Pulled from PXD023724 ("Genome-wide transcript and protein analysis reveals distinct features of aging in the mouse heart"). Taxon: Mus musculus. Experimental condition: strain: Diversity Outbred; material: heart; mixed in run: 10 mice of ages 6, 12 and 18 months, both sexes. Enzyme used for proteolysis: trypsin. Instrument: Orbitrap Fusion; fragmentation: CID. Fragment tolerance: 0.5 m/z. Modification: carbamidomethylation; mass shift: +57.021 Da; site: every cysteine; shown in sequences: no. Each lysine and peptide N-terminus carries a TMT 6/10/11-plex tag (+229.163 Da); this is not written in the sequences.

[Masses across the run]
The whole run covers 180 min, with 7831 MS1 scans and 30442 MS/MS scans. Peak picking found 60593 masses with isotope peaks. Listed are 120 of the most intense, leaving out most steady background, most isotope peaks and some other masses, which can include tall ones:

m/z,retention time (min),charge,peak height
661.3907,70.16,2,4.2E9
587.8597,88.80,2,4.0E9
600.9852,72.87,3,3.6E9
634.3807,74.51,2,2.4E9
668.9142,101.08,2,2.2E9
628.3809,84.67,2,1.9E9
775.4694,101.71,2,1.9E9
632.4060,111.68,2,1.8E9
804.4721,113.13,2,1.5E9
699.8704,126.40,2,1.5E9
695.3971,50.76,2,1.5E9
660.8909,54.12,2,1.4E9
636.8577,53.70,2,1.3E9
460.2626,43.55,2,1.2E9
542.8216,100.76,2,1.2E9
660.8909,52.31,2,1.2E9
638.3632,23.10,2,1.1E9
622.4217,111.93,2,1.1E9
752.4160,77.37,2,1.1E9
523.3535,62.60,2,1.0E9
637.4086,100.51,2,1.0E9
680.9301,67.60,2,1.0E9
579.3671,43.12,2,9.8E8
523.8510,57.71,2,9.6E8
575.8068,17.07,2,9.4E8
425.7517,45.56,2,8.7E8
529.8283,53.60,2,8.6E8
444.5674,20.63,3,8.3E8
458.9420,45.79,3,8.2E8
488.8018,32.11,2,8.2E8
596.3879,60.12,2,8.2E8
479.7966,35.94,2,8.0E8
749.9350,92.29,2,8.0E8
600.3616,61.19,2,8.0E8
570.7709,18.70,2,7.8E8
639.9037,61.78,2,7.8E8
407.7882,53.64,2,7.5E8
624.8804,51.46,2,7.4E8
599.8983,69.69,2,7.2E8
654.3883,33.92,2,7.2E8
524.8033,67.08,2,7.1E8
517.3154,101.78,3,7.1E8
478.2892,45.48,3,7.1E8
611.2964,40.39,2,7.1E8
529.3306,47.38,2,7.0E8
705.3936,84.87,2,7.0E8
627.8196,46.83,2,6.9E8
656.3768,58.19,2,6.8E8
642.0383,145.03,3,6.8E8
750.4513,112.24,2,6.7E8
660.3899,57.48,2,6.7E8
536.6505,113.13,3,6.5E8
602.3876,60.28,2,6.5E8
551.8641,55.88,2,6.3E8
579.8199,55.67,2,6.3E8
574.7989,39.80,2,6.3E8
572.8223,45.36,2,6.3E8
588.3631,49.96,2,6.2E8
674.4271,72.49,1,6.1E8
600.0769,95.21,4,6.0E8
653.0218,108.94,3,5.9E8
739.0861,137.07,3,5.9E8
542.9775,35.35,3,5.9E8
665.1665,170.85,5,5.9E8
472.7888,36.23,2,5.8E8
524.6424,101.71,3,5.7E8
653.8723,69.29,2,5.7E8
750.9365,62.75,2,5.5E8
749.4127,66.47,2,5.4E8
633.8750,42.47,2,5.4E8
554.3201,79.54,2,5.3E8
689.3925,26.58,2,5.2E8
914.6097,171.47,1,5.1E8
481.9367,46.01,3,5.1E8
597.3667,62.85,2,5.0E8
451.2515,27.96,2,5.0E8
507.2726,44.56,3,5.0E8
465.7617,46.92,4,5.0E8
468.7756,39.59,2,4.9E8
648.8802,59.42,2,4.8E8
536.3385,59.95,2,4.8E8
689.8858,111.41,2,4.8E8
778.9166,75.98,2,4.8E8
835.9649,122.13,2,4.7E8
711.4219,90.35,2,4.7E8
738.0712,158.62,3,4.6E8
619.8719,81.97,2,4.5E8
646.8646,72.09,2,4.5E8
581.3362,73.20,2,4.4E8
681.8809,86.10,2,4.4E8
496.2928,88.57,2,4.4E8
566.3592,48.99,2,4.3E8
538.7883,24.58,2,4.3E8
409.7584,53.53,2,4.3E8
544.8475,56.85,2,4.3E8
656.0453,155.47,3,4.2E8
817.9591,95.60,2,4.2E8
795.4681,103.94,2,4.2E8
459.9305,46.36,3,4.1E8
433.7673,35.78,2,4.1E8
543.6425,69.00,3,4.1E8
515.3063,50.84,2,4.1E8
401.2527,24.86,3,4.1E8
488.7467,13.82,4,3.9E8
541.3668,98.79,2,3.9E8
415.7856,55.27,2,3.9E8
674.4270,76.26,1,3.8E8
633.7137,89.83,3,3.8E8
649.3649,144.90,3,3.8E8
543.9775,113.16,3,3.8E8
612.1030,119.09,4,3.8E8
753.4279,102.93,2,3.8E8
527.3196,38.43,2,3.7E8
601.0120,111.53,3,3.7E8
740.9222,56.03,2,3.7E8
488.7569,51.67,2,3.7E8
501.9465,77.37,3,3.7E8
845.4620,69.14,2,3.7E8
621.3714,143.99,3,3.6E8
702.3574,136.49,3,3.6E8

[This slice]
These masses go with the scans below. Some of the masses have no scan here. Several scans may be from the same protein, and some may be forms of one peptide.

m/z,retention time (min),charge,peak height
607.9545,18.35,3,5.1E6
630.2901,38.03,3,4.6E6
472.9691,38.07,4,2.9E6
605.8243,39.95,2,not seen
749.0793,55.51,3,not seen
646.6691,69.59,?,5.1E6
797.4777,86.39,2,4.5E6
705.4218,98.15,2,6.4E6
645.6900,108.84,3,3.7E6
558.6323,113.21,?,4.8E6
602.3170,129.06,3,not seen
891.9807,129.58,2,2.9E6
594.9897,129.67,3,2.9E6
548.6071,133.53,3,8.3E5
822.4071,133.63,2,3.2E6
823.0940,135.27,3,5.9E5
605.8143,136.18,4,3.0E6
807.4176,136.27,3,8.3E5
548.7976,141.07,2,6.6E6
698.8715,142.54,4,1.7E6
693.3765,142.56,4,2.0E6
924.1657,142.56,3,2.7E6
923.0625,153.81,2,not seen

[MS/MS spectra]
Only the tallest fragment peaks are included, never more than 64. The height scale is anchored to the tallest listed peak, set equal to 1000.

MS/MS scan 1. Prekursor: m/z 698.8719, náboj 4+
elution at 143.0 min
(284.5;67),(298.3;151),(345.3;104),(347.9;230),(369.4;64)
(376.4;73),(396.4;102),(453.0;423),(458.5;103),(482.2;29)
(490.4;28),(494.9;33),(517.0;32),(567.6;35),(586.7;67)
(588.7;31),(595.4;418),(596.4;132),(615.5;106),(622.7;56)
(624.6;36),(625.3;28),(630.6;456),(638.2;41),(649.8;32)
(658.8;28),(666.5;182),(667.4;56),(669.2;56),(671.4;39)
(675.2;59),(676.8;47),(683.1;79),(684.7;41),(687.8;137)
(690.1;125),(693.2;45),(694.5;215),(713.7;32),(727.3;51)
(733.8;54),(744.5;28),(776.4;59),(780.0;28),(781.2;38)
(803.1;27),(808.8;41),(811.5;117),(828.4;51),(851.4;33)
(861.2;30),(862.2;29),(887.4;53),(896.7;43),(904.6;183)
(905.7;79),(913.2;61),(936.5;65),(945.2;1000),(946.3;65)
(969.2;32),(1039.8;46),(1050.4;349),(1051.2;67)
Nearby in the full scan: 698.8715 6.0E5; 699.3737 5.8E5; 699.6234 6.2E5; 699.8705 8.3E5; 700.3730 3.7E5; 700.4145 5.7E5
Call: DLHVPIPAVAEM(ox)NPNVNVFVPPR with a sodium ion in place of a proton (+21.982 Da); the site is not settled
Reliability: 0.85
Next best: something unlisted - 0.15
Fragment ions:
(284.5;67) [unknown],(298.3;151) [b3^2],(345.3;104) [b1],(347.9;230) [b4^2],(369.4;64) [y3]
(376.4;73) [unknown],(396.4;102) [b5^2],(453.0;423) [b6^2],(458.5;103) [b2],(482.2;29) [unknown]
(490.4;28) [unknown],(494.9;33) [unknown],(517.0;32) [unknown],(567.6;35) [unknown],(586.7;67) [unknown]
(588.7;31) [unknown],(595.4;418) [b3],(596.4;132) [b3+i],(615.5;106) [y5],(622.7;56) [unknown]
(624.6;36) [unknown],(625.3;28) [unknown],(630.6;456) [unknown],(638.2;41) [unknown],(649.8;32) [unknown]
(658.8;28) [unknown],(666.5;182) [a4],(667.4;56) [unknown],(669.2;56) [unknown],(671.4;39) [unknown]
(675.2;59) [unknown],(676.8;47) [unknown],(683.1;79) [unknown],(684.7;41) [unknown],(687.8;137) [unknown]
(690.1;125) [unknown],(693.2;45) [unknown],(694.5;215) [b4],(713.7;32) [unknown],(727.3;51) [unknown]
(733.8;54) [unknown],(744.5;28) [unknown],(776.4;59) [unknown],(780.0;28) [unknown],(781.2;38) [unknown]
(803.1;27) [unknown],(808.8;41) [unknown],(811.5;117) [y14^2 or y7-NH3],(828.4;51) [unknown],(851.4;33) [unknown]
(861.2;30) [y15^2],(862.2;29) [unknown],(887.4;53) [unknown],(896.7;43) [y16^2],(904.6;183) [b6]
(905.7;79) [b6+i],(913.2;61) [unknown],(936.5;65) [unknown],(945.2;1000) [y17^2],(946.3;65) [unknown]
(969.2;32) [unknown],(1039.8;46) [unknown],(1050.4;349) [y19^2],(1051.2;67) [unknown]

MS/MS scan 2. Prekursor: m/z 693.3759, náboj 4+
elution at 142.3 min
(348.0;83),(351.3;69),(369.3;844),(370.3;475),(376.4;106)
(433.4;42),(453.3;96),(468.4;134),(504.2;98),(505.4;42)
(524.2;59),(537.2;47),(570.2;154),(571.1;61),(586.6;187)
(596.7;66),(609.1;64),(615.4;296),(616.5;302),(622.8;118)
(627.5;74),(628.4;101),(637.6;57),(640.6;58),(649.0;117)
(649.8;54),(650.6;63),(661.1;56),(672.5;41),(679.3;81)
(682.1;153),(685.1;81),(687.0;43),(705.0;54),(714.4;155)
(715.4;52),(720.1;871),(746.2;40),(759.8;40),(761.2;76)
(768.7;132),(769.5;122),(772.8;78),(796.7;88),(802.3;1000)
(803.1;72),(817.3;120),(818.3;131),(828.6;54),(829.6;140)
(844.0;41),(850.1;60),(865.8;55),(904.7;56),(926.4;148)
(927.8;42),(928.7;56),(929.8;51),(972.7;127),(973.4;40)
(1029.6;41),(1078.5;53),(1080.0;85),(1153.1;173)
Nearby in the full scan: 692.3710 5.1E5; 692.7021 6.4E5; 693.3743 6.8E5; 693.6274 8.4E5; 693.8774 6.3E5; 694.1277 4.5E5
Against scan 1, the neutral mass is about 21.98 Da lighter. The peaks in common include that scan's b4^2, b6, b6^2, y3 and y5. Shifted by that mass, divided by the ion's charge: scan 1's y15^2 to 850.1.
Call: DLHVPIPAVAEM(ox)NPNVNVFVPPR
Reliability: 0.99
Fragment ions:
(348.0;83) [b4^2],(351.3;69) [y3-H2O],(369.3;844) [y3],(370.3;475) [unknown],(376.4;106) [unknown]
(433.4;42) [unknown],(453.3;96) [b6^2],(468.4;134) [y4],(504.2;98) [unknown],(505.4;42) [unknown]
(524.2;59) [unknown],(537.2;47) [unknown],(570.2;154) [y10^2],(571.1;61) [unknown],(586.6;187) [b9^2]
(596.7;66) [unknown],(609.1;64) [unknown],(615.4;296) [y5],(616.5;302) [unknown],(622.8;118) [unknown]
(627.5;74) [unknown],(628.4;101) [unknown],(637.6;57) [unknown],(640.6;58) [unknown],(649.0;117) [unknown]
(649.8;54) [unknown],(650.6;63) [unknown],(661.1;56) [unknown],(672.5;41) [unknown],(679.3;81) [unknown]
(682.1;153) [unknown],(685.1;81) [unknown],(687.0;43) [unknown],(705.0;54) [unknown],(714.4;155) [y6]
(715.4;52) [y6+i],(720.1;871) [unknown],(746.2;40) [unknown],(759.8;40) [unknown],(761.2;76) [unknown]
(768.7;132) [unknown],(769.5;122) [unknown],(772.8;78) [unknown],(796.7;88) [unknown],(802.3;1000) [unknown]
(803.1;72) [unknown],(817.3;120) [b13^2],(818.3;131) [unknown],(828.6;54) [y7],(829.6;140) [unknown]
(844.0;41) [unknown],(850.1;60) [y15^2],(865.8;55) [b14^2],(904.7;56) [b6],(926.4;148) [unknown]
(927.8;42) [unknown],(928.7;56) [unknown],(929.8;51) [unknown],(972.7;127) [unknown],(973.4;40) [unknown]
(1029.6;41) [unknown],(1078.5;53) [b18^2],(1080.0;85) [unknown],(1153.1;173) [unknown]

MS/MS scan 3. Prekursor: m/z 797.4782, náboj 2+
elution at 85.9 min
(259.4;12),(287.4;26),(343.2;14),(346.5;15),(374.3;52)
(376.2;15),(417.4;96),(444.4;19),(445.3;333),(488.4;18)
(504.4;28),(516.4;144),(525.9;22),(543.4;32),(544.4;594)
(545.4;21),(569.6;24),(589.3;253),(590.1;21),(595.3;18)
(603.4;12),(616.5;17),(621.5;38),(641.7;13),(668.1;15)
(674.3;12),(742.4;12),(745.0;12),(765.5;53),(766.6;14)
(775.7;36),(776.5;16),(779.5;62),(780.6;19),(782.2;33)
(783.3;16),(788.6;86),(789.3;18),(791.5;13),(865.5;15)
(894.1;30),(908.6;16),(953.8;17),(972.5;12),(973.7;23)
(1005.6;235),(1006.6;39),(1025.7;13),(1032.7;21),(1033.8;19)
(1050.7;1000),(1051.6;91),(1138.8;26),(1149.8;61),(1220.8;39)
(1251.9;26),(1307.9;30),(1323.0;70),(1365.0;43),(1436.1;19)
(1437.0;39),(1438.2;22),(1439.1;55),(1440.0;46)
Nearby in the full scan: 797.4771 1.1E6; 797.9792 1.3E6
Call: GSAVPPSTVLLAPR
Reliability: 0.99
Fragment ions:
(259.4;12) [unknown],(287.4;26) [b1],(343.2;14) [unknown],(346.5;15) [unknown],(374.3;52) [b2]
(376.2;15) [unknown],(417.4;96) [a3],(444.4;19) [unknown],(445.3;333) [b3],(488.4;18) [unknown]
(504.4;28) [unknown],(516.4;144) [a4],(525.9;22) [y10^2],(543.4;32) [unknown],(544.4;594) [b4]
(545.4;21) [b4+i],(569.6;24) [y5],(589.3;253) [unknown],(590.1;21) [unknown],(595.3;18) [unknown]
(603.4;12) [unknown],(616.5;17) [unknown],(621.5;38) [unknown],(641.7;13) [unknown],(668.1;15) [unknown]
(674.3;12) [unknown],(742.4;12) [unknown],(745.0;12) [unknown],(765.5;53) [unknown],(766.6;14) [unknown]
(775.7;36) [unknown],(776.5;16) [unknown],(779.5;62) [unknown],(780.6;19) [unknown],(782.2;33) [unknown]
(783.3;16) [unknown],(788.6;86) [prec-H2O^2],(789.3;18) [unknown],(791.5;13) [unknown],(865.5;15) [unknown]
(894.1;30) [unknown],(908.6;16) [b8-H2O],(953.8;17) [unknown],(972.5;12) [unknown],(973.7;23) [unknown]
(1005.6;235) [unknown],(1006.6;39) [unknown],(1025.7;13) [b9],(1032.7;21) [y10-H2O],(1033.8;19) [unknown]
(1050.7;1000) [y10],(1051.6;91) [y10+i],(1138.8;26) [b10],(1149.8;61) [y11],(1220.8;39) [y12]
(1251.9;26) [b11],(1307.9;30) [y13],(1323.0;70) [b12],(1365.0;43) [unknown],(1436.1;19) [unknown]
(1437.0;39) [unknown],(1438.2;22) [unknown],(1439.1;55) [unknown],(1440.0;46) [unknown]

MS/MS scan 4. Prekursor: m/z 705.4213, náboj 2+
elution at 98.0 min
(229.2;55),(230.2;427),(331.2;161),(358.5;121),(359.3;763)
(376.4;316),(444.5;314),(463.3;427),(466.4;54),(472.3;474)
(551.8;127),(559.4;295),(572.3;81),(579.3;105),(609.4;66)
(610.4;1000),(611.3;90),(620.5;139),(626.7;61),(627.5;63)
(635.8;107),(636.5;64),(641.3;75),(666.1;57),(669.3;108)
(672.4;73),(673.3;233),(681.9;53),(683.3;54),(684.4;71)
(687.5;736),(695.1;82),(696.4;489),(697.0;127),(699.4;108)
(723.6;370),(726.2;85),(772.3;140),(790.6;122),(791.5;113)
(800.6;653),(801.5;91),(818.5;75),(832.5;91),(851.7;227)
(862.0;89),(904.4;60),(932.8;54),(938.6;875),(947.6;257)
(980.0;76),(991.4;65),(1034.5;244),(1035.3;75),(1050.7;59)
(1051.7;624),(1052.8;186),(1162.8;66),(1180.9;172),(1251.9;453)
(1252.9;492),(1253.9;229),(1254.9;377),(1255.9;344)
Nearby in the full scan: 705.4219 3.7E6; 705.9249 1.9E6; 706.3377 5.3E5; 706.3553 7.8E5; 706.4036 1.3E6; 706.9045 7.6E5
Call: EISQIFSK
Reliability: 0.99
Fragment ions:
(229.2;55) [unknown],(230.2;427) [unknown],(331.2;161) [a1],(358.5;121) [unknown],(359.3;763) [b1]
(376.4;316) [y1],(444.5;314) [a2],(463.3;427) [y2],(466.4;54) [unknown],(472.3;474) [b2]
(551.8;127) [unknown],(559.4;295) [b3],(572.3;81) [unknown],(579.3;105) [unknown],(609.4;66) [unknown]
(610.4;1000) [y3],(611.3;90) [y3+i],(620.5;139) [unknown],(626.7;61) [unknown],(627.5;63) [unknown]
(635.8;107) [unknown],(636.5;64) [unknown],(641.3;75) [unknown],(666.1;57) [unknown],(669.3;108) [unknown]
(672.4;73) [unknown],(673.3;233) [unknown],(681.9;53) [unknown],(683.3;54) [unknown],(684.4;71) [unknown]
(687.5;736) [b4],(695.1;82) [unknown],(696.4;489) [prec-H2O^2],(697.0;127) [unknown],(699.4;108) [unknown]
(723.6;370) [y4],(726.2;85) [unknown],(772.3;140) [unknown],(790.6;122) [unknown],(791.5;113) [unknown]
(800.6;653) [b5],(801.5;91) [b5+i],(818.5;75) [unknown],(832.5;91) [unknown],(851.7;227) [y5]
(862.0;89) [unknown],(904.4;60) [unknown],(932.8;54) [unknown],(938.6;875) [y6],(947.6;257) [b6]
(980.0;76) [unknown],(991.4;65) [unknown],(1034.5;244) [unknown],(1035.3;75) [unknown],(1050.7;59) [unknown]
(1051.7;624) [y7],(1052.8;186) [y7+i],(1162.8;66) [unknown],(1180.9;172) [unknown],(1251.9;453) [unknown]
(1252.9;492) [unknown],(1253.9;229) [unknown],(1254.9;377) [unknown],(1255.9;344) [unknown]

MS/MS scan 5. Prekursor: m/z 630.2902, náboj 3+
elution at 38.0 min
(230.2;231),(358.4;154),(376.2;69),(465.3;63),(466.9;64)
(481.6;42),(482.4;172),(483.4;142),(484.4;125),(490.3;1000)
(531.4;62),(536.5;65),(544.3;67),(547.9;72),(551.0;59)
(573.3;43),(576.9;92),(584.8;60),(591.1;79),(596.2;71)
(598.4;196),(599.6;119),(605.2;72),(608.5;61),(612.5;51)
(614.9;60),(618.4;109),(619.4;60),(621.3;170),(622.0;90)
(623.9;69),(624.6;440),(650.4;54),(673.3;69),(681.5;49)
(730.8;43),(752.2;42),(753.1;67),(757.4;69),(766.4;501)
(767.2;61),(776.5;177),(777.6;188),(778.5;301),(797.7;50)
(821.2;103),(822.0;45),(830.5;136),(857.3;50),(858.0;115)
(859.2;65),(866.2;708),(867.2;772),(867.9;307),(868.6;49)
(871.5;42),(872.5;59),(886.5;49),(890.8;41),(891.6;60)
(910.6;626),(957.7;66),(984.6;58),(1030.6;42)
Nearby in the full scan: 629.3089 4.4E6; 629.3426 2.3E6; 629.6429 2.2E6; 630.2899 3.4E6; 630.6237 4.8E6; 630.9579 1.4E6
Call: QWHNDCFNCK with a sodium ion in place of a proton (+21.982 Da); the site is not settled
Reliability: 0.90
Fragment ions:
(230.2;231) [unknown],(358.4;154) [b1 or y1-H2O],(376.2;69) [y1],(465.3;63) [unknown],(466.9;64) [b5^2]
(481.6;42) [unknown],(482.4;172) [unknown],(483.4;142) [unknown],(484.4;125) [unknown],(490.3;1000) [unknown]
(531.4;62) [unknown],(536.5;65) [y2],(544.3;67) [b2],(547.9;72) [y6^2],(551.0;59) [unknown]
(573.3;43) [unknown],(576.9;92) [unknown],(584.8;60) [unknown],(591.1;79) [unknown],(596.2;71) [unknown]
(598.4;196) [unknown],(599.6;119) [unknown],(605.2;72) [unknown],(608.5;61) [unknown],(612.5;51) [unknown]
(614.9;60) [unknown],(618.4;109) [unknown],(619.4;60) [unknown],(621.3;170) [unknown],(622.0;90) [unknown]
(623.9;69) [unknown],(624.6;440) [prec-H2O^3],(650.4;54) [y3],(673.3;69) [y8^2],(681.5;49) [b3]
(730.8;43) [unknown],(752.2;42) [unknown],(753.1;67) [unknown],(757.4;69) [unknown],(766.4;501) [y9^2]
(767.2;61) [unknown],(776.5;177) [unknown],(777.6;188) [unknown],(778.5;301) [unknown],(797.7;50) [unknown]
(821.2;103) [unknown],(822.0;45) [unknown],(830.5;136) [unknown],(857.3;50) [unknown],(858.0;115) [unknown]
(859.2;65) [unknown],(866.2;708) [unknown],(867.2;772) [unknown],(867.9;307) [unknown],(868.6;49) [unknown]
(871.5;42) [unknown],(872.5;59) [unknown],(886.5;49) [unknown],(890.8;41) [unknown],(891.6;60) [unknown]
(910.6;626) [unknown],(957.7;66) [unknown],(984.6;58) [unknown],(1030.6;42) [unknown]

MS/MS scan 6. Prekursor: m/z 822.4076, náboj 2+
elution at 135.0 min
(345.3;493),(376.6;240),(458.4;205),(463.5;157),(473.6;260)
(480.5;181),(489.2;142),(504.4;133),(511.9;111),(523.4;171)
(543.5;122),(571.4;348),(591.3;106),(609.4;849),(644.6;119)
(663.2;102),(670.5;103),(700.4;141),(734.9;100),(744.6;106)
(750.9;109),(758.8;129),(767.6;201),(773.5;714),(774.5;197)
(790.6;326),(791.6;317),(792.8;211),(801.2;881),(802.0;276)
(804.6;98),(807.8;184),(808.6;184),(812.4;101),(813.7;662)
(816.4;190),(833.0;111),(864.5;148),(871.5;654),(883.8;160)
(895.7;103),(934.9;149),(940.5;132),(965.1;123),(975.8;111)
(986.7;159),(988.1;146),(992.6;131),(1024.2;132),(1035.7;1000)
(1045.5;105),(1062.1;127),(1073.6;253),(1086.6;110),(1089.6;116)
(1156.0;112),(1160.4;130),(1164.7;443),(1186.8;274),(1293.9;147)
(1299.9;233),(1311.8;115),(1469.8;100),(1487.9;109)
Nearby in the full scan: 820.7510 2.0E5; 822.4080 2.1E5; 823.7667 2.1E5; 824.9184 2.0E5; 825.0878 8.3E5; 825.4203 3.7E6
Call: DLLSDFDEFSAR
Reliability: 0.99
Fragment ions:
(345.3;493) [b1],(376.6;240) [unknown],(458.4;205) [b2],(463.5;157) [unknown],(473.6;260) [unknown]
(480.5;181) [y4],(489.2;142) [unknown],(504.4;133) [unknown],(511.9;111) [unknown],(523.4;171) [unknown]
(543.5;122) [a3],(571.4;348) [b3],(591.3;106) [unknown],(609.4;849) [y5],(644.6;119) [unknown]
(663.2;102) [unknown],(670.5;103) [unknown],(700.4;141) [unknown],(734.9;100) [unknown],(744.6;106) [unknown]
(750.9;109) [unknown],(758.8;129) [unknown],(767.6;201) [unknown],(773.5;714) [b5],(774.5;197) [b5+i]
(790.6;326) [unknown],(791.6;317) [unknown],(792.8;211) [unknown],(801.2;881) [unknown],(802.0;276) [unknown]
(804.6;98) [unknown],(807.8;184) [unknown],(808.6;184) [unknown],(812.4;101) [unknown],(813.7;662) [prec-H2O^2]
(816.4;190) [unknown],(833.0;111) [unknown],(864.5;148) [unknown],(871.5;654) [y7],(883.8;160) [unknown]
(895.7;103) [unknown],(934.9;149) [unknown],(940.5;132) [unknown],(965.1;123) [unknown],(975.8;111) [unknown]
(986.7;159) [y8],(988.1;146) [unknown],(992.6;131) [unknown],(1024.2;132) [unknown],(1035.7;1000) [b7]
(1045.5;105) [unknown],(1062.1;127) [unknown],(1073.6;253) [y9],(1086.6;110) [unknown],(1089.6;116) [unknown]
(1156.0;112) [unknown],(1160.4;130) [unknown],(1164.7;443) [b8],(1186.8;274) [y10],(1293.9;147) [unknown]
(1299.9;233) [y11],(1311.8;115) [b9],(1469.8;100) [b11],(1487.9;109) [unknown]

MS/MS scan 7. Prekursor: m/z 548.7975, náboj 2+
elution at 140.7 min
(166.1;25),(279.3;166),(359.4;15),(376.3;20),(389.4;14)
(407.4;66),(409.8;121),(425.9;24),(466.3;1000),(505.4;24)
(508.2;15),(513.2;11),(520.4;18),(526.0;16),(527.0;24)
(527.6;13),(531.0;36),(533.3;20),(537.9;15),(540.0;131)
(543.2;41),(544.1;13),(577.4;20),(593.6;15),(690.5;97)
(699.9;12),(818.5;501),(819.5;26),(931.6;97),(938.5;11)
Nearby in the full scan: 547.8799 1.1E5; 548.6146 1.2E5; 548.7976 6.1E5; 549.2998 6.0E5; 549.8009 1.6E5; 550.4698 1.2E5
Call: ESMIQLF
Reliability: 0.99
Fragment ions:
(166.1;25) [y1],(279.3;166) [y2],(359.4;15) [unknown],(376.3;20) [unknown],(389.4;14) [unknown]
(407.4;66) [y3],(409.8;121) [unknown],(425.9;24) [unknown],(466.3;1000) [unknown],(505.4;24) [unknown]
(508.2;15) [unknown],(513.2;11) [unknown],(520.4;18) [unknown],(526.0;16) [unknown],(527.0;24) [unknown]
(527.6;13) [unknown],(531.0;36) [unknown],(533.3;20) [unknown],(537.9;15) [unknown],(540.0;131) [prec-H2O^2]
(543.2;41) [unknown],(544.1;13) [unknown],(577.4;20) [b3],(593.6;15) [unknown],(690.5;97) [b4]
(699.9;12) [unknown],(818.5;501) [b5],(819.5;26) [b5+i],(931.6;97) [b6],(938.5;11) [unknown]

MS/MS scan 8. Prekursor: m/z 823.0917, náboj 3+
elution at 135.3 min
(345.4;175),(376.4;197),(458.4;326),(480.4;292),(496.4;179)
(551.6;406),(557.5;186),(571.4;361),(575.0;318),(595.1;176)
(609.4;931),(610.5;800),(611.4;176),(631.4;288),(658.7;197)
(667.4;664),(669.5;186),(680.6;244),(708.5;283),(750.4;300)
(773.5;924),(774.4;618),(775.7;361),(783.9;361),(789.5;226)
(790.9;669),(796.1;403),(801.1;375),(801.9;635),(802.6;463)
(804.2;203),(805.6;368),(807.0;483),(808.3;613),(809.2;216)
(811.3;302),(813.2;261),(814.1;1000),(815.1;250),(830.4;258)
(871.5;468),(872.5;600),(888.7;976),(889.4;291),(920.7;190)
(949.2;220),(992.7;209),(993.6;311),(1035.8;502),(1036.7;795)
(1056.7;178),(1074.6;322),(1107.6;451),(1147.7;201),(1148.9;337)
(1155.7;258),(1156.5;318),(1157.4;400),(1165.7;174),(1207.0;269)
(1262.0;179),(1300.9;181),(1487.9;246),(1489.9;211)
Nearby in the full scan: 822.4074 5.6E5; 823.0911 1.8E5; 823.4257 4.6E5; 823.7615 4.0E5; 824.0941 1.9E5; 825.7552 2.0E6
Call: VLDAM(ox)LPYLVNYYGNPHSR
Reliability: 0.99
Fragment ions:
(345.4;175) [unknown],(376.4;197) [unknown],(458.4;326) [unknown],(480.4;292) [unknown],(496.4;179) [y4]
(551.6;406) [unknown],(557.5;186) [b3],(571.4;361) [unknown],(575.0;318) [unknown],(595.1;176) [y10-H2O^2]
(609.4;931) [unknown],(610.5;800) [unknown],(611.4;176) [unknown],(631.4;288) [b9^2],(658.7;197) [unknown]
(667.4;664) [y6],(669.5;186) [unknown],(680.6;244) [unknown],(708.5;283) [unknown],(750.4;300) [unknown]
(773.5;924) [unknown],(774.4;618) [unknown],(775.7;361) [unknown],(783.9;361) [unknown],(789.5;226) [unknown]
(790.9;669) [unknown],(796.1;403) [unknown],(801.1;375) [unknown],(801.9;635) [unknown],(802.6;463) [unknown]
(804.2;203) [unknown],(805.6;368) [unknown],(807.0;483) [unknown],(808.3;613) [unknown],(809.2;216) [unknown]
(811.3;302) [unknown],(813.2;261) [unknown],(814.1;1000) [unknown],(815.1;250) [unknown],(830.4;258) [y7]
(871.5;468) [unknown],(872.5;600) [unknown],(888.7;976) [b6],(889.4;291) [unknown],(920.7;190) [y15^2 or b14-H2O^2]
(949.2;220) [unknown],(992.7;209) [unknown],(993.6;311) [y8],(1035.8;502) [unknown],(1036.7;795) [unknown]
(1056.7;178) [unknown],(1074.6;322) [unknown],(1107.6;451) [y9],(1147.7;201) [unknown],(1148.9;337) [b8]
(1155.7;258) [unknown],(1156.5;318) [unknown],(1157.4;400) [unknown],(1165.7;174) [unknown],(1207.0;269) [unknown]
(1262.0;179) [unknown],(1300.9;181) [unknown],(1487.9;246) [unknown],(1489.9;211) [unknown]

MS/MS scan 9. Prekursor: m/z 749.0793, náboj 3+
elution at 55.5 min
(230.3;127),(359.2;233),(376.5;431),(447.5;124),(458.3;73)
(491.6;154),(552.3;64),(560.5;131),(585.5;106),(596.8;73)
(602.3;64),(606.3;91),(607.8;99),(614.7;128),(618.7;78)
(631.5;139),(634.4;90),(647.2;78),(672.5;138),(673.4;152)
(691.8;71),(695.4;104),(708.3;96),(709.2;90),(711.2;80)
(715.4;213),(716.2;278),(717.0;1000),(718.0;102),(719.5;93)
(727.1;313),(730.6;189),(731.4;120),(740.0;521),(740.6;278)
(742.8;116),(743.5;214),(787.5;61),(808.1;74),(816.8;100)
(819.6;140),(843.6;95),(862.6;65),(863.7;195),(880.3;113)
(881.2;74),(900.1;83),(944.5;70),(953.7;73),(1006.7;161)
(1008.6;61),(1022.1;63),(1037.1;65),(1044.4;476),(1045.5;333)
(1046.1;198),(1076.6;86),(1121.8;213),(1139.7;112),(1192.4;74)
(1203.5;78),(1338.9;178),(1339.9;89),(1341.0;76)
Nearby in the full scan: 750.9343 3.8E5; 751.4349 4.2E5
Call: no reliable match

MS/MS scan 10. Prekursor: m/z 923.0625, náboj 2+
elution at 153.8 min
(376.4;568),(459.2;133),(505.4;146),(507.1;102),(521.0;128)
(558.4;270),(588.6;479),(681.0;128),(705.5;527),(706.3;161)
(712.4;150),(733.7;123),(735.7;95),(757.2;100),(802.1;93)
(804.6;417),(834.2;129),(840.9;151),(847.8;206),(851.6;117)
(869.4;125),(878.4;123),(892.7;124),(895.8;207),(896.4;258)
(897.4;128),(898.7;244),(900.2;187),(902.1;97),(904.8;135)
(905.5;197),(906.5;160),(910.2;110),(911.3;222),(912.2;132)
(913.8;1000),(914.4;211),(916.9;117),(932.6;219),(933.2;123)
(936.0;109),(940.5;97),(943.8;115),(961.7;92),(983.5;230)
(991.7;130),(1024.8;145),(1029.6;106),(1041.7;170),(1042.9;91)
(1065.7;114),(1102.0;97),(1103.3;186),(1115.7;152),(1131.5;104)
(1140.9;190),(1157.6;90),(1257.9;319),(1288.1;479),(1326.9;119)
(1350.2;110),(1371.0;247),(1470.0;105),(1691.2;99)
Call: GATVFVQPLDLVK
Reliability: 0.99
Fragment ions:
(376.4;568) [y1],(459.2;133) [b3],(505.4;146) [unknown],(507.1;102) [unknown],(521.0;128) [unknown]
(558.4;270) [b4],(588.6;479) [y3],(681.0;128) [unknown],(705.5;527) [b5],(706.3;161) [unknown]
(712.4;150) [unknown],(733.7;123) [unknown],(735.7;95) [unknown],(757.2;100) [unknown],(802.1;93) [unknown]
(804.6;417) [b6],(834.2;129) [unknown],(840.9;151) [unknown],(847.8;206) [unknown],(851.6;117) [unknown]
(869.4;125) [unknown],(878.4;123) [unknown],(892.7;124) [unknown],(895.8;207) [y6-H2O],(896.4;258) [unknown]
(897.4;128) [unknown],(898.7;244) [unknown],(900.2;187) [unknown],(902.1;97) [unknown],(904.8;135) [unknown]
(905.5;197) [unknown],(906.5;160) [unknown],(910.2;110) [unknown],(911.3;222) [unknown],(912.2;132) [unknown]
(913.8;1000) [y6],(914.4;211) [prec-H2O^2],(916.9;117) [unknown],(932.6;219) [b7],(933.2;123) [unknown]
(936.0;109) [unknown],(940.5;97) [unknown],(943.8;115) [unknown],(961.7;92) [unknown],(983.5;230) [unknown]
(991.7;130) [unknown],(1024.8;145) [y7-NH3],(1029.6;106) [b8],(1041.7;170) [y7],(1042.9;91) [y7+i]
(1065.7;114) [unknown],(1102.0;97) [unknown],(1103.3;186) [unknown],(1115.7;152) [unknown],(1131.5;104) [unknown]
(1140.9;190) [y8],(1157.6;90) [unknown],(1257.9;319) [b10],(1288.1;479) [y9],(1326.9;119) [unknown]
(1350.2;110) [unknown],(1371.0;247) [b11],(1470.0;105) [b12],(1691.2;99) [unknown]

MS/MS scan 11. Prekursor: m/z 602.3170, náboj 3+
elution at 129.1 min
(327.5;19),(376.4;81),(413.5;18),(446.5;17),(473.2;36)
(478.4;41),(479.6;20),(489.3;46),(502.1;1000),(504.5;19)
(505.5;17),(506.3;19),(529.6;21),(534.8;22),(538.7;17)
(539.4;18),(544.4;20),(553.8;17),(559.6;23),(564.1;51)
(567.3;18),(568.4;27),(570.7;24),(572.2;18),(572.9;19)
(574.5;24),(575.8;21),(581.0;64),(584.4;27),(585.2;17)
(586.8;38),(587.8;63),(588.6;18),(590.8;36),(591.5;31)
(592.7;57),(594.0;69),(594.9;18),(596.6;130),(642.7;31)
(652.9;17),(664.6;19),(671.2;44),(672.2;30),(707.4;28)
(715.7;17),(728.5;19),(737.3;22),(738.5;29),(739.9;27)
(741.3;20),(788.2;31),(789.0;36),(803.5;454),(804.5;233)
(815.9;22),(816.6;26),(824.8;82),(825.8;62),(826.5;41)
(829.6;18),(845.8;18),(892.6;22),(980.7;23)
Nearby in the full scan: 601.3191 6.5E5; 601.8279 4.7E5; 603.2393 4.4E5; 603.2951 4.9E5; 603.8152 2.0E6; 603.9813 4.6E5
Call: TFPLDVGSVVGYSGR, carrying a sodium ion in place of a proton (+21.982 Da) at an undetermined site
Reliability: 0.30
Next best: something unlisted - 0.70
Fragment ions:
(327.5;19) [unknown],(376.4;81) [unknown],(413.5;18) [unknown],(446.5;17) [unknown],(473.2;36) [unknown]
(478.4;41) [b2],(479.6;20) [unknown],(489.3;46) [unknown],(502.1;1000) [unknown],(504.5;19) [unknown]
(505.5;17) [unknown],(506.3;19) [unknown],(529.6;21) [unknown],(534.8;22) [unknown],(538.7;17) [unknown]
(539.4;18) [unknown],(544.4;20) [unknown],(553.8;17) [unknown],(559.6;23) [y11^2],(564.1;51) [unknown]
(567.3;18) [unknown],(568.4;27) [unknown],(570.7;24) [unknown],(572.2;18) [unknown],(572.9;19) [unknown]
(574.5;24) [unknown],(575.8;21) [unknown],(581.0;64) [unknown],(584.4;27) [unknown],(585.2;17) [unknown]
(586.8;38) [unknown],(587.8;63) [unknown],(588.6;18) [unknown],(590.8;36) [unknown],(591.5;31) [unknown]
(592.7;57) [unknown],(594.0;69) [unknown],(594.9;18) [unknown],(596.6;130) [prec-H2O^3],(642.7;31) [unknown]
(652.9;17) [unknown],(664.6;19) [unknown],(671.2;44) [unknown],(672.2;30) [unknown],(707.4;28) [unknown]
(715.7;17) [unknown],(728.5;19) [unknown],(737.3;22) [unknown],(738.5;29) [unknown],(739.9;27) [unknown]
(741.3;20) [unknown],(788.2;31) [unknown],(789.0;36) [unknown],(803.5;454) [unknown],(804.5;233) [unknown]
(815.9;22) [unknown],(816.6;26) [unknown],(824.8;82) [y8],(825.8;62) [unknown],(826.5;41) [unknown]
(829.6;18) [unknown],(845.8;18) [unknown],(892.6;22) [unknown],(980.7;23) [y10]

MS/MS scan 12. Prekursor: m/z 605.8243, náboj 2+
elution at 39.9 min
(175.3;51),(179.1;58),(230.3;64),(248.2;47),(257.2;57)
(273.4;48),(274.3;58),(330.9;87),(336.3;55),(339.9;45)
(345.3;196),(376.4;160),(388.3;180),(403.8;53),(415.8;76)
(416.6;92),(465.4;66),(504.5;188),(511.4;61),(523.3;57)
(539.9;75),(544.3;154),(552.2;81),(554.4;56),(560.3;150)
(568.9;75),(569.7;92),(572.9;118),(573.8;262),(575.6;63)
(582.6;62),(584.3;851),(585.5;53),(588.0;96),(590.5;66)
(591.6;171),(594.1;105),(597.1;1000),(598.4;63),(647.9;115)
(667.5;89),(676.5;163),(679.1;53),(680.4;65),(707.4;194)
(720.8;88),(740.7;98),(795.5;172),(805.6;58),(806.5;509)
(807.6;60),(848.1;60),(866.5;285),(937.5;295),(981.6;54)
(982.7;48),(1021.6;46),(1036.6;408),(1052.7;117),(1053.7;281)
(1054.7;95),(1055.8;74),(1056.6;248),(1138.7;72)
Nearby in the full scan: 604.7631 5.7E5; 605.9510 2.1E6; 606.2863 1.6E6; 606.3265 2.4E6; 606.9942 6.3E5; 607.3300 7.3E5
Call: DAQYVMVR
Reliability: 0.99
Fragment ions:
(175.3;51) [y1],(179.1;58) [unknown],(230.3;64) [unknown],(248.2;47) [unknown],(257.2;57) [y2-NH3]
(273.4;48) [unknown],(274.3;58) [y2],(330.9;87) [unknown],(336.3;55) [unknown],(339.9;45) [unknown]
(345.3;196) [b1],(376.4;160) [unknown],(388.3;180) [a2 or y3-NH3],(403.8;53) [unknown],(415.8;76) [unknown]
(416.6;92) [unknown],(465.4;66) [unknown],(504.5;188) [y4],(511.4;61) [unknown],(523.3;57) [unknown]
(539.9;75) [unknown],(544.3;154) [b3],(552.2;81) [unknown],(554.4;56) [unknown],(560.3;150) [unknown]
(568.9;75) [unknown],(569.7;92) [unknown],(572.9;118) [unknown],(573.8;262) [unknown],(575.6;63) [unknown]
(582.6;62) [unknown],(584.3;851) [unknown],(585.5;53) [unknown],(588.0;96) [unknown],(590.5;66) [unknown]
(591.6;171) [unknown],(594.1;105) [unknown],(597.1;1000) [prec-H2O^2],(598.4;63) [unknown],(647.9;115) [unknown]
(667.5;89) [y5],(676.5;163) [unknown],(679.1;53) [unknown],(680.4;65) [unknown],(707.4;194) [b4]
(720.8;88) [unknown],(740.7;98) [unknown],(795.5;172) [y6],(805.6;58) [unknown],(806.5;509) [b5]
(807.6;60) [b5+i],(848.1;60) [unknown],(866.5;285) [y7],(937.5;295) [b6],(981.6;54) [unknown]
(982.7;48) [unknown],(1021.6;46) [unknown],(1036.6;408) [b7],(1052.7;117) [unknown],(1053.7;281) [unknown]
(1054.7;95) [unknown],(1055.8;74) [unknown],(1056.6;248) [unknown],(1138.7;72) [unknown]

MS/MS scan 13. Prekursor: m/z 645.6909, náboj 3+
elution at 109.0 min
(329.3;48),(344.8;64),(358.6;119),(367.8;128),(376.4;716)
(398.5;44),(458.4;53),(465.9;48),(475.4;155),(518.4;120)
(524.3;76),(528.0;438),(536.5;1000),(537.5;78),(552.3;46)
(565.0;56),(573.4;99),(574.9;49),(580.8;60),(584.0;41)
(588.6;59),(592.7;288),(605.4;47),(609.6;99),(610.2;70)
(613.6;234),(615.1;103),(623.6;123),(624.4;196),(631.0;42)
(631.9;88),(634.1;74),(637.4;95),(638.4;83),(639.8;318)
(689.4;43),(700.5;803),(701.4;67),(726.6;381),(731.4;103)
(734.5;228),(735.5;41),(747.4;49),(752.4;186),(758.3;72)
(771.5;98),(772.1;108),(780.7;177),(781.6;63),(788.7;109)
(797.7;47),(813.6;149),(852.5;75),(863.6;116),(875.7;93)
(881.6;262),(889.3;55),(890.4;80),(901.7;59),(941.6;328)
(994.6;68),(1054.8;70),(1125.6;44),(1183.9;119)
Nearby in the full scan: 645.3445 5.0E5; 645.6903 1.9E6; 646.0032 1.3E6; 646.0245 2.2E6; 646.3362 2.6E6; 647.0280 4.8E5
Call: VQGVISQLEDTCK
Reliability: 0.99
Fragment ions:
(329.3;48) [b1],(344.8;64) [unknown],(358.6;119) [unknown],(367.8;128) [unknown],(376.4;716) [y1]
(398.5;44) [b6-H2O^2],(458.4;53) [unknown],(465.9;48) [unknown],(475.4;155) [unknown],(518.4;120) [y2-H2O]
(524.3;76) [unknown],(528.0;438) [b8^2],(536.5;1000) [y2],(537.5;78) [y2+i],(552.3;46) [unknown]
(565.0;56) [unknown],(573.4;99) [unknown],(574.9;49) [unknown],(580.8;60) [unknown],(584.0;41) [unknown]
(588.6;59) [unknown],(592.7;288) [b9^2],(605.4;47) [y8^2],(609.6;99) [unknown],(610.2;70) [unknown]
(613.6;234) [b4],(615.1;103) [unknown],(623.6;123) [unknown],(624.4;196) [unknown],(631.0;42) [unknown]
(631.9;88) [unknown],(634.1;74) [unknown],(637.4;95) [y3],(638.4;83) [unknown],(639.8;318) [prec-H2O^3]
(689.4;43) [unknown],(700.5;803) [b11^2],(701.4;67) [unknown],(726.6;381) [b5],(731.4;103) [unknown]
(734.5;228) [y4-H2O],(735.5;41) [unknown],(747.4;49) [unknown],(752.4;186) [y4],(758.3;72) [unknown]
(771.5;98) [b12-H2O^2],(772.1;108) [unknown],(780.7;177) [b12^2],(781.6;63) [unknown],(788.7;109) [unknown]
(797.7;47) [unknown],(813.6;149) [b6],(852.5;75) [unknown],(863.6;116) [y5-H2O],(875.7;93) [unknown]
(881.6;262) [y5],(889.3;55) [unknown],(890.4;80) [unknown],(901.7;59) [unknown],(941.6;328) [b7]
(994.6;68) [y6],(1054.8;70) [b8],(1125.6;44) [unknown],(1183.9;119) [b9]

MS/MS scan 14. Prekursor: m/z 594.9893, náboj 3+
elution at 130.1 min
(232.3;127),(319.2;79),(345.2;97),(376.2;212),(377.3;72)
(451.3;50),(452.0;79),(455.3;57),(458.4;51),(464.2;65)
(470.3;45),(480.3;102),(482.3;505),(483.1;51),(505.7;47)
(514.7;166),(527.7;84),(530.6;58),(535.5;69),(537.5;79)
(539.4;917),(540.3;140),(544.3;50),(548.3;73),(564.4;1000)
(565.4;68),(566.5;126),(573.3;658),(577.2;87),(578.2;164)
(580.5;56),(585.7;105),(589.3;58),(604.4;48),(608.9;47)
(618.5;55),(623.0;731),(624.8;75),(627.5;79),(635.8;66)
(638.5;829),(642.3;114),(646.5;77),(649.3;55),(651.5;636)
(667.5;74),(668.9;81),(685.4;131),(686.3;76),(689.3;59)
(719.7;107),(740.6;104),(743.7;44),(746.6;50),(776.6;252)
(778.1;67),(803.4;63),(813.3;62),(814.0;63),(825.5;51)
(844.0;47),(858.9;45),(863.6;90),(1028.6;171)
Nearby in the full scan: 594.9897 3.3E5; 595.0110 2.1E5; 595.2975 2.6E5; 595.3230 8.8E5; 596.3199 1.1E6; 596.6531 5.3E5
Call: TFPLDVGSVVGYSGR
Reliability: 0.99
Fragment ions:
(232.3;127) [y2],(319.2;79) [y3],(345.2;97) [unknown],(376.2;212) [unknown],(377.3;72) [unknown]
(451.3;50) [unknown],(452.0;79) [unknown],(455.3;57) [unknown],(458.4;51) [unknown],(464.2;65) [unknown]
(470.3;45) [unknown],(480.3;102) [b7^2],(482.3;505) [y4],(483.1;51) [unknown],(505.7;47) [unknown]
(514.7;166) [unknown],(527.7;84) [unknown],(530.6;58) [unknown],(535.5;69) [unknown],(537.5;79) [unknown]
(539.4;917) [y5],(540.3;140) [y5+i],(544.3;50) [unknown],(548.3;73) [y11^2],(564.4;1000) [b9-H2O^2]
(565.4;68) [unknown],(566.5;126) [unknown],(573.3;658) [b9^2],(577.2;87) [unknown],(578.2;164) [unknown]
(580.5;56) [unknown],(585.7;105) [unknown],(589.3;58) [unknown],(604.4;48) [unknown],(608.9;47) [unknown]
(618.5;55) [unknown],(623.0;731) [b10^2],(624.8;75) [unknown],(627.5;79) [unknown],(635.8;66) [unknown]
(638.5;829) [y6],(642.3;114) [unknown],(646.5;77) [unknown],(649.3;55) [unknown],(651.5;636) [b11^2]
(667.5;74) [unknown],(668.9;81) [unknown],(685.4;131) [unknown],(686.3;76) [unknown],(689.3;59) [unknown]
(719.7;107) [unknown],(740.6;104) [unknown],(743.7;44) [unknown],(746.6;50) [unknown],(776.6;252) [b13^2]
(778.1;67) [unknown],(803.4;63) [unknown],(813.3;62) [unknown],(814.0;63) [unknown],(825.5;51) [unknown]
(844.0;47) [unknown],(858.9;45) [unknown],(863.6;90) [y9-H2O],(1028.6;171) [b8-H2O]

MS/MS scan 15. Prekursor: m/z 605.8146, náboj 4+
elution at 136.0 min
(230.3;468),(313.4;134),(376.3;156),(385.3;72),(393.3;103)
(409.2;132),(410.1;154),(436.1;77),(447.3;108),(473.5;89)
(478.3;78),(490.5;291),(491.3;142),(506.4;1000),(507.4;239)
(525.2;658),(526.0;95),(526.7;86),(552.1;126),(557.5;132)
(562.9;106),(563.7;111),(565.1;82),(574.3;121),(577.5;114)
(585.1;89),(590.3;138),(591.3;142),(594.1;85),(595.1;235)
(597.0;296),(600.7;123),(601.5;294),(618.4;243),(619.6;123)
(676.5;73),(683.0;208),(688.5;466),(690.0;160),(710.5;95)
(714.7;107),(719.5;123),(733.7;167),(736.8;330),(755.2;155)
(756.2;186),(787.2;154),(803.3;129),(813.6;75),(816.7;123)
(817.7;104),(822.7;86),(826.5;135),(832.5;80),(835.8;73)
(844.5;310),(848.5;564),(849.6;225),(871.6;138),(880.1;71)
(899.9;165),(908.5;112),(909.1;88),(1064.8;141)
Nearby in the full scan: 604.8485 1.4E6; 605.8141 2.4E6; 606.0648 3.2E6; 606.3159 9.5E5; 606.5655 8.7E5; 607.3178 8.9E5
Call: YLVQDTDEFILPTGANK plus a calcium ion in place of two protons (+37.947 Da), site not determined
Reliability: 0.90
Fragment ions:
(230.3;468) [unknown],(313.4;134) [unknown],(376.3;156) [y1],(385.3;72) [unknown],(393.3;103) [b1]
(409.2;132) [unknown],(410.1;154) [unknown],(436.1;77) [unknown],(447.3;108) [unknown],(473.5;89) [unknown]
(478.3;78) [a2],(490.5;291) [y2],(491.3;142) [unknown],(506.4;1000) [b2],(507.4;239) [b2+i]
(525.2;658) [unknown],(526.0;95) [unknown],(526.7;86) [unknown],(552.1;126) [unknown],(557.5;132) [unknown]
(562.9;106) [unknown],(563.7;111) [unknown],(565.1;82) [unknown],(574.3;121) [unknown],(577.5;114) [a3]
(585.1;89) [unknown],(590.3;138) [unknown],(591.3;142) [unknown],(594.1;85) [unknown],(595.1;235) [unknown]
(597.0;296) [unknown],(600.7;123) [unknown],(601.5;294) [unknown],(618.4;243) [y4],(619.6;123) [y4+i]
(676.5;73) [unknown],(683.0;208) [unknown],(688.5;466) [unknown],(690.0;160) [b9^2],(710.5;95) [unknown]
(714.7;107) [unknown],(719.5;123) [y5],(733.7;167) [b4],(736.8;330) [y11^2],(755.2;155) [unknown]
(756.2;186) [unknown],(787.2;154) [y12^2],(803.3;129) [unknown],(813.6;75) [unknown],(816.7;123) [y6]
(817.7;104) [unknown],(822.7;86) [unknown],(826.5;135) [unknown],(832.5;80) [unknown],(835.8;73) [unknown]
(844.5;310) [y13^2],(848.5;564) [b5],(849.6;225) [b5+i],(871.6;138) [unknown],(880.1;71) [unknown]
(899.9;165) [unknown],(908.5;112) [y14^2],(909.1;88) [unknown],(1064.8;141) [unknown]

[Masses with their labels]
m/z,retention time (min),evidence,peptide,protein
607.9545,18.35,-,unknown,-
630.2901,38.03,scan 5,"QWHNDCFNCK plus a sodium ion in place of a proton (+21.982 Da), site not determined",Fhl2
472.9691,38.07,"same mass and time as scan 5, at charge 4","QWHNDCFNCK plus a sodium ion in place of a proton (+21.982 Da), site not determined",Fhl2
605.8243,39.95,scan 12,DAQYVMVR,Dsg2
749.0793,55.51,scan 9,unknown,-
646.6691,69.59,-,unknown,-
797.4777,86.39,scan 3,GSAVPPSTVLLAPR,Dsg2
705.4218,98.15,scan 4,EISQIFSK,Palld
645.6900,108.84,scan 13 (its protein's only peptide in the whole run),VQGVISQLEDTCK,Trim55 (rests on one peptide)
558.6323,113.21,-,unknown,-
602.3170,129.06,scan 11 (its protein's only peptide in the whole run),"TFPLDVGSVVGYSGR plus a sodium ion in place of a proton (+21.982 Da), site not determined (only a guess)","Prep, if the peptide is right (rests on one peptide)"
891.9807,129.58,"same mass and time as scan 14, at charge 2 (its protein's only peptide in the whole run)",TFPLDVGSVVGYSGR,Prep (rests on one peptide)
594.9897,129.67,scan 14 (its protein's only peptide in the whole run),TFPLDVGSVVGYSGR,Prep (rests on one peptide)
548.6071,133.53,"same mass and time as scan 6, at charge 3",DLLSDFDEFSAR,Adss1
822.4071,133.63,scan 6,DLLSDFDEFSAR,Adss1
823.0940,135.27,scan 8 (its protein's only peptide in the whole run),VLDAM(ox)LPYLVNYYGNPHSR,Nfs1 (rests on one peptide)
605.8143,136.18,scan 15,"YLVQDTDEFILPTGANK, carrying a calcium ion in place of two protons (+37.947 Da) at an undetermined site",Timm23
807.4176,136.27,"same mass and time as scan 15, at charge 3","YLVQDTDEFILPTGANK and a calcium ion in place of two protons (+37.947 Da), position not fixed by the fragments",Timm23
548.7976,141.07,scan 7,ESMIQLF,Adss1 (or a close relative)
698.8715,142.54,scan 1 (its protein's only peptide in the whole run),"DLHVPIPAVAEM(ox)NPNVNVFVPPR and a sodium ion in place of a proton (+21.982 Da), position not fixed by the fragments",Ighm (rests on one peptide)
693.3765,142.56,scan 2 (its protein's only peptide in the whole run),DLHVPIPAVAEM(ox)NPNVNVFVPPR,Ighm (rests on one peptide)
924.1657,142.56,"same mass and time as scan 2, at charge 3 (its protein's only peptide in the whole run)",DLHVPIPAVAEM(ox)NPNVNVFVPPR,Ighm (rests on one peptide)
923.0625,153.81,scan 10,GATVFVQPLDLVK,Slc25a11

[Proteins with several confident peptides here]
- Scans 3 and 12: 2 peptides of Desmoglein-2 (Dsg2, O55111). These scans cover residues 946-959 and 1013-1020 of its 1122 residues.
- Scans 6 and 7: 2 peptides of Adenylosuccinate synthetase isozyme 1 (Adss1, P28650). These scans cover residues 184-195 and 451-457 of its 457 residues. 1 of the peptides could also come from a close relative.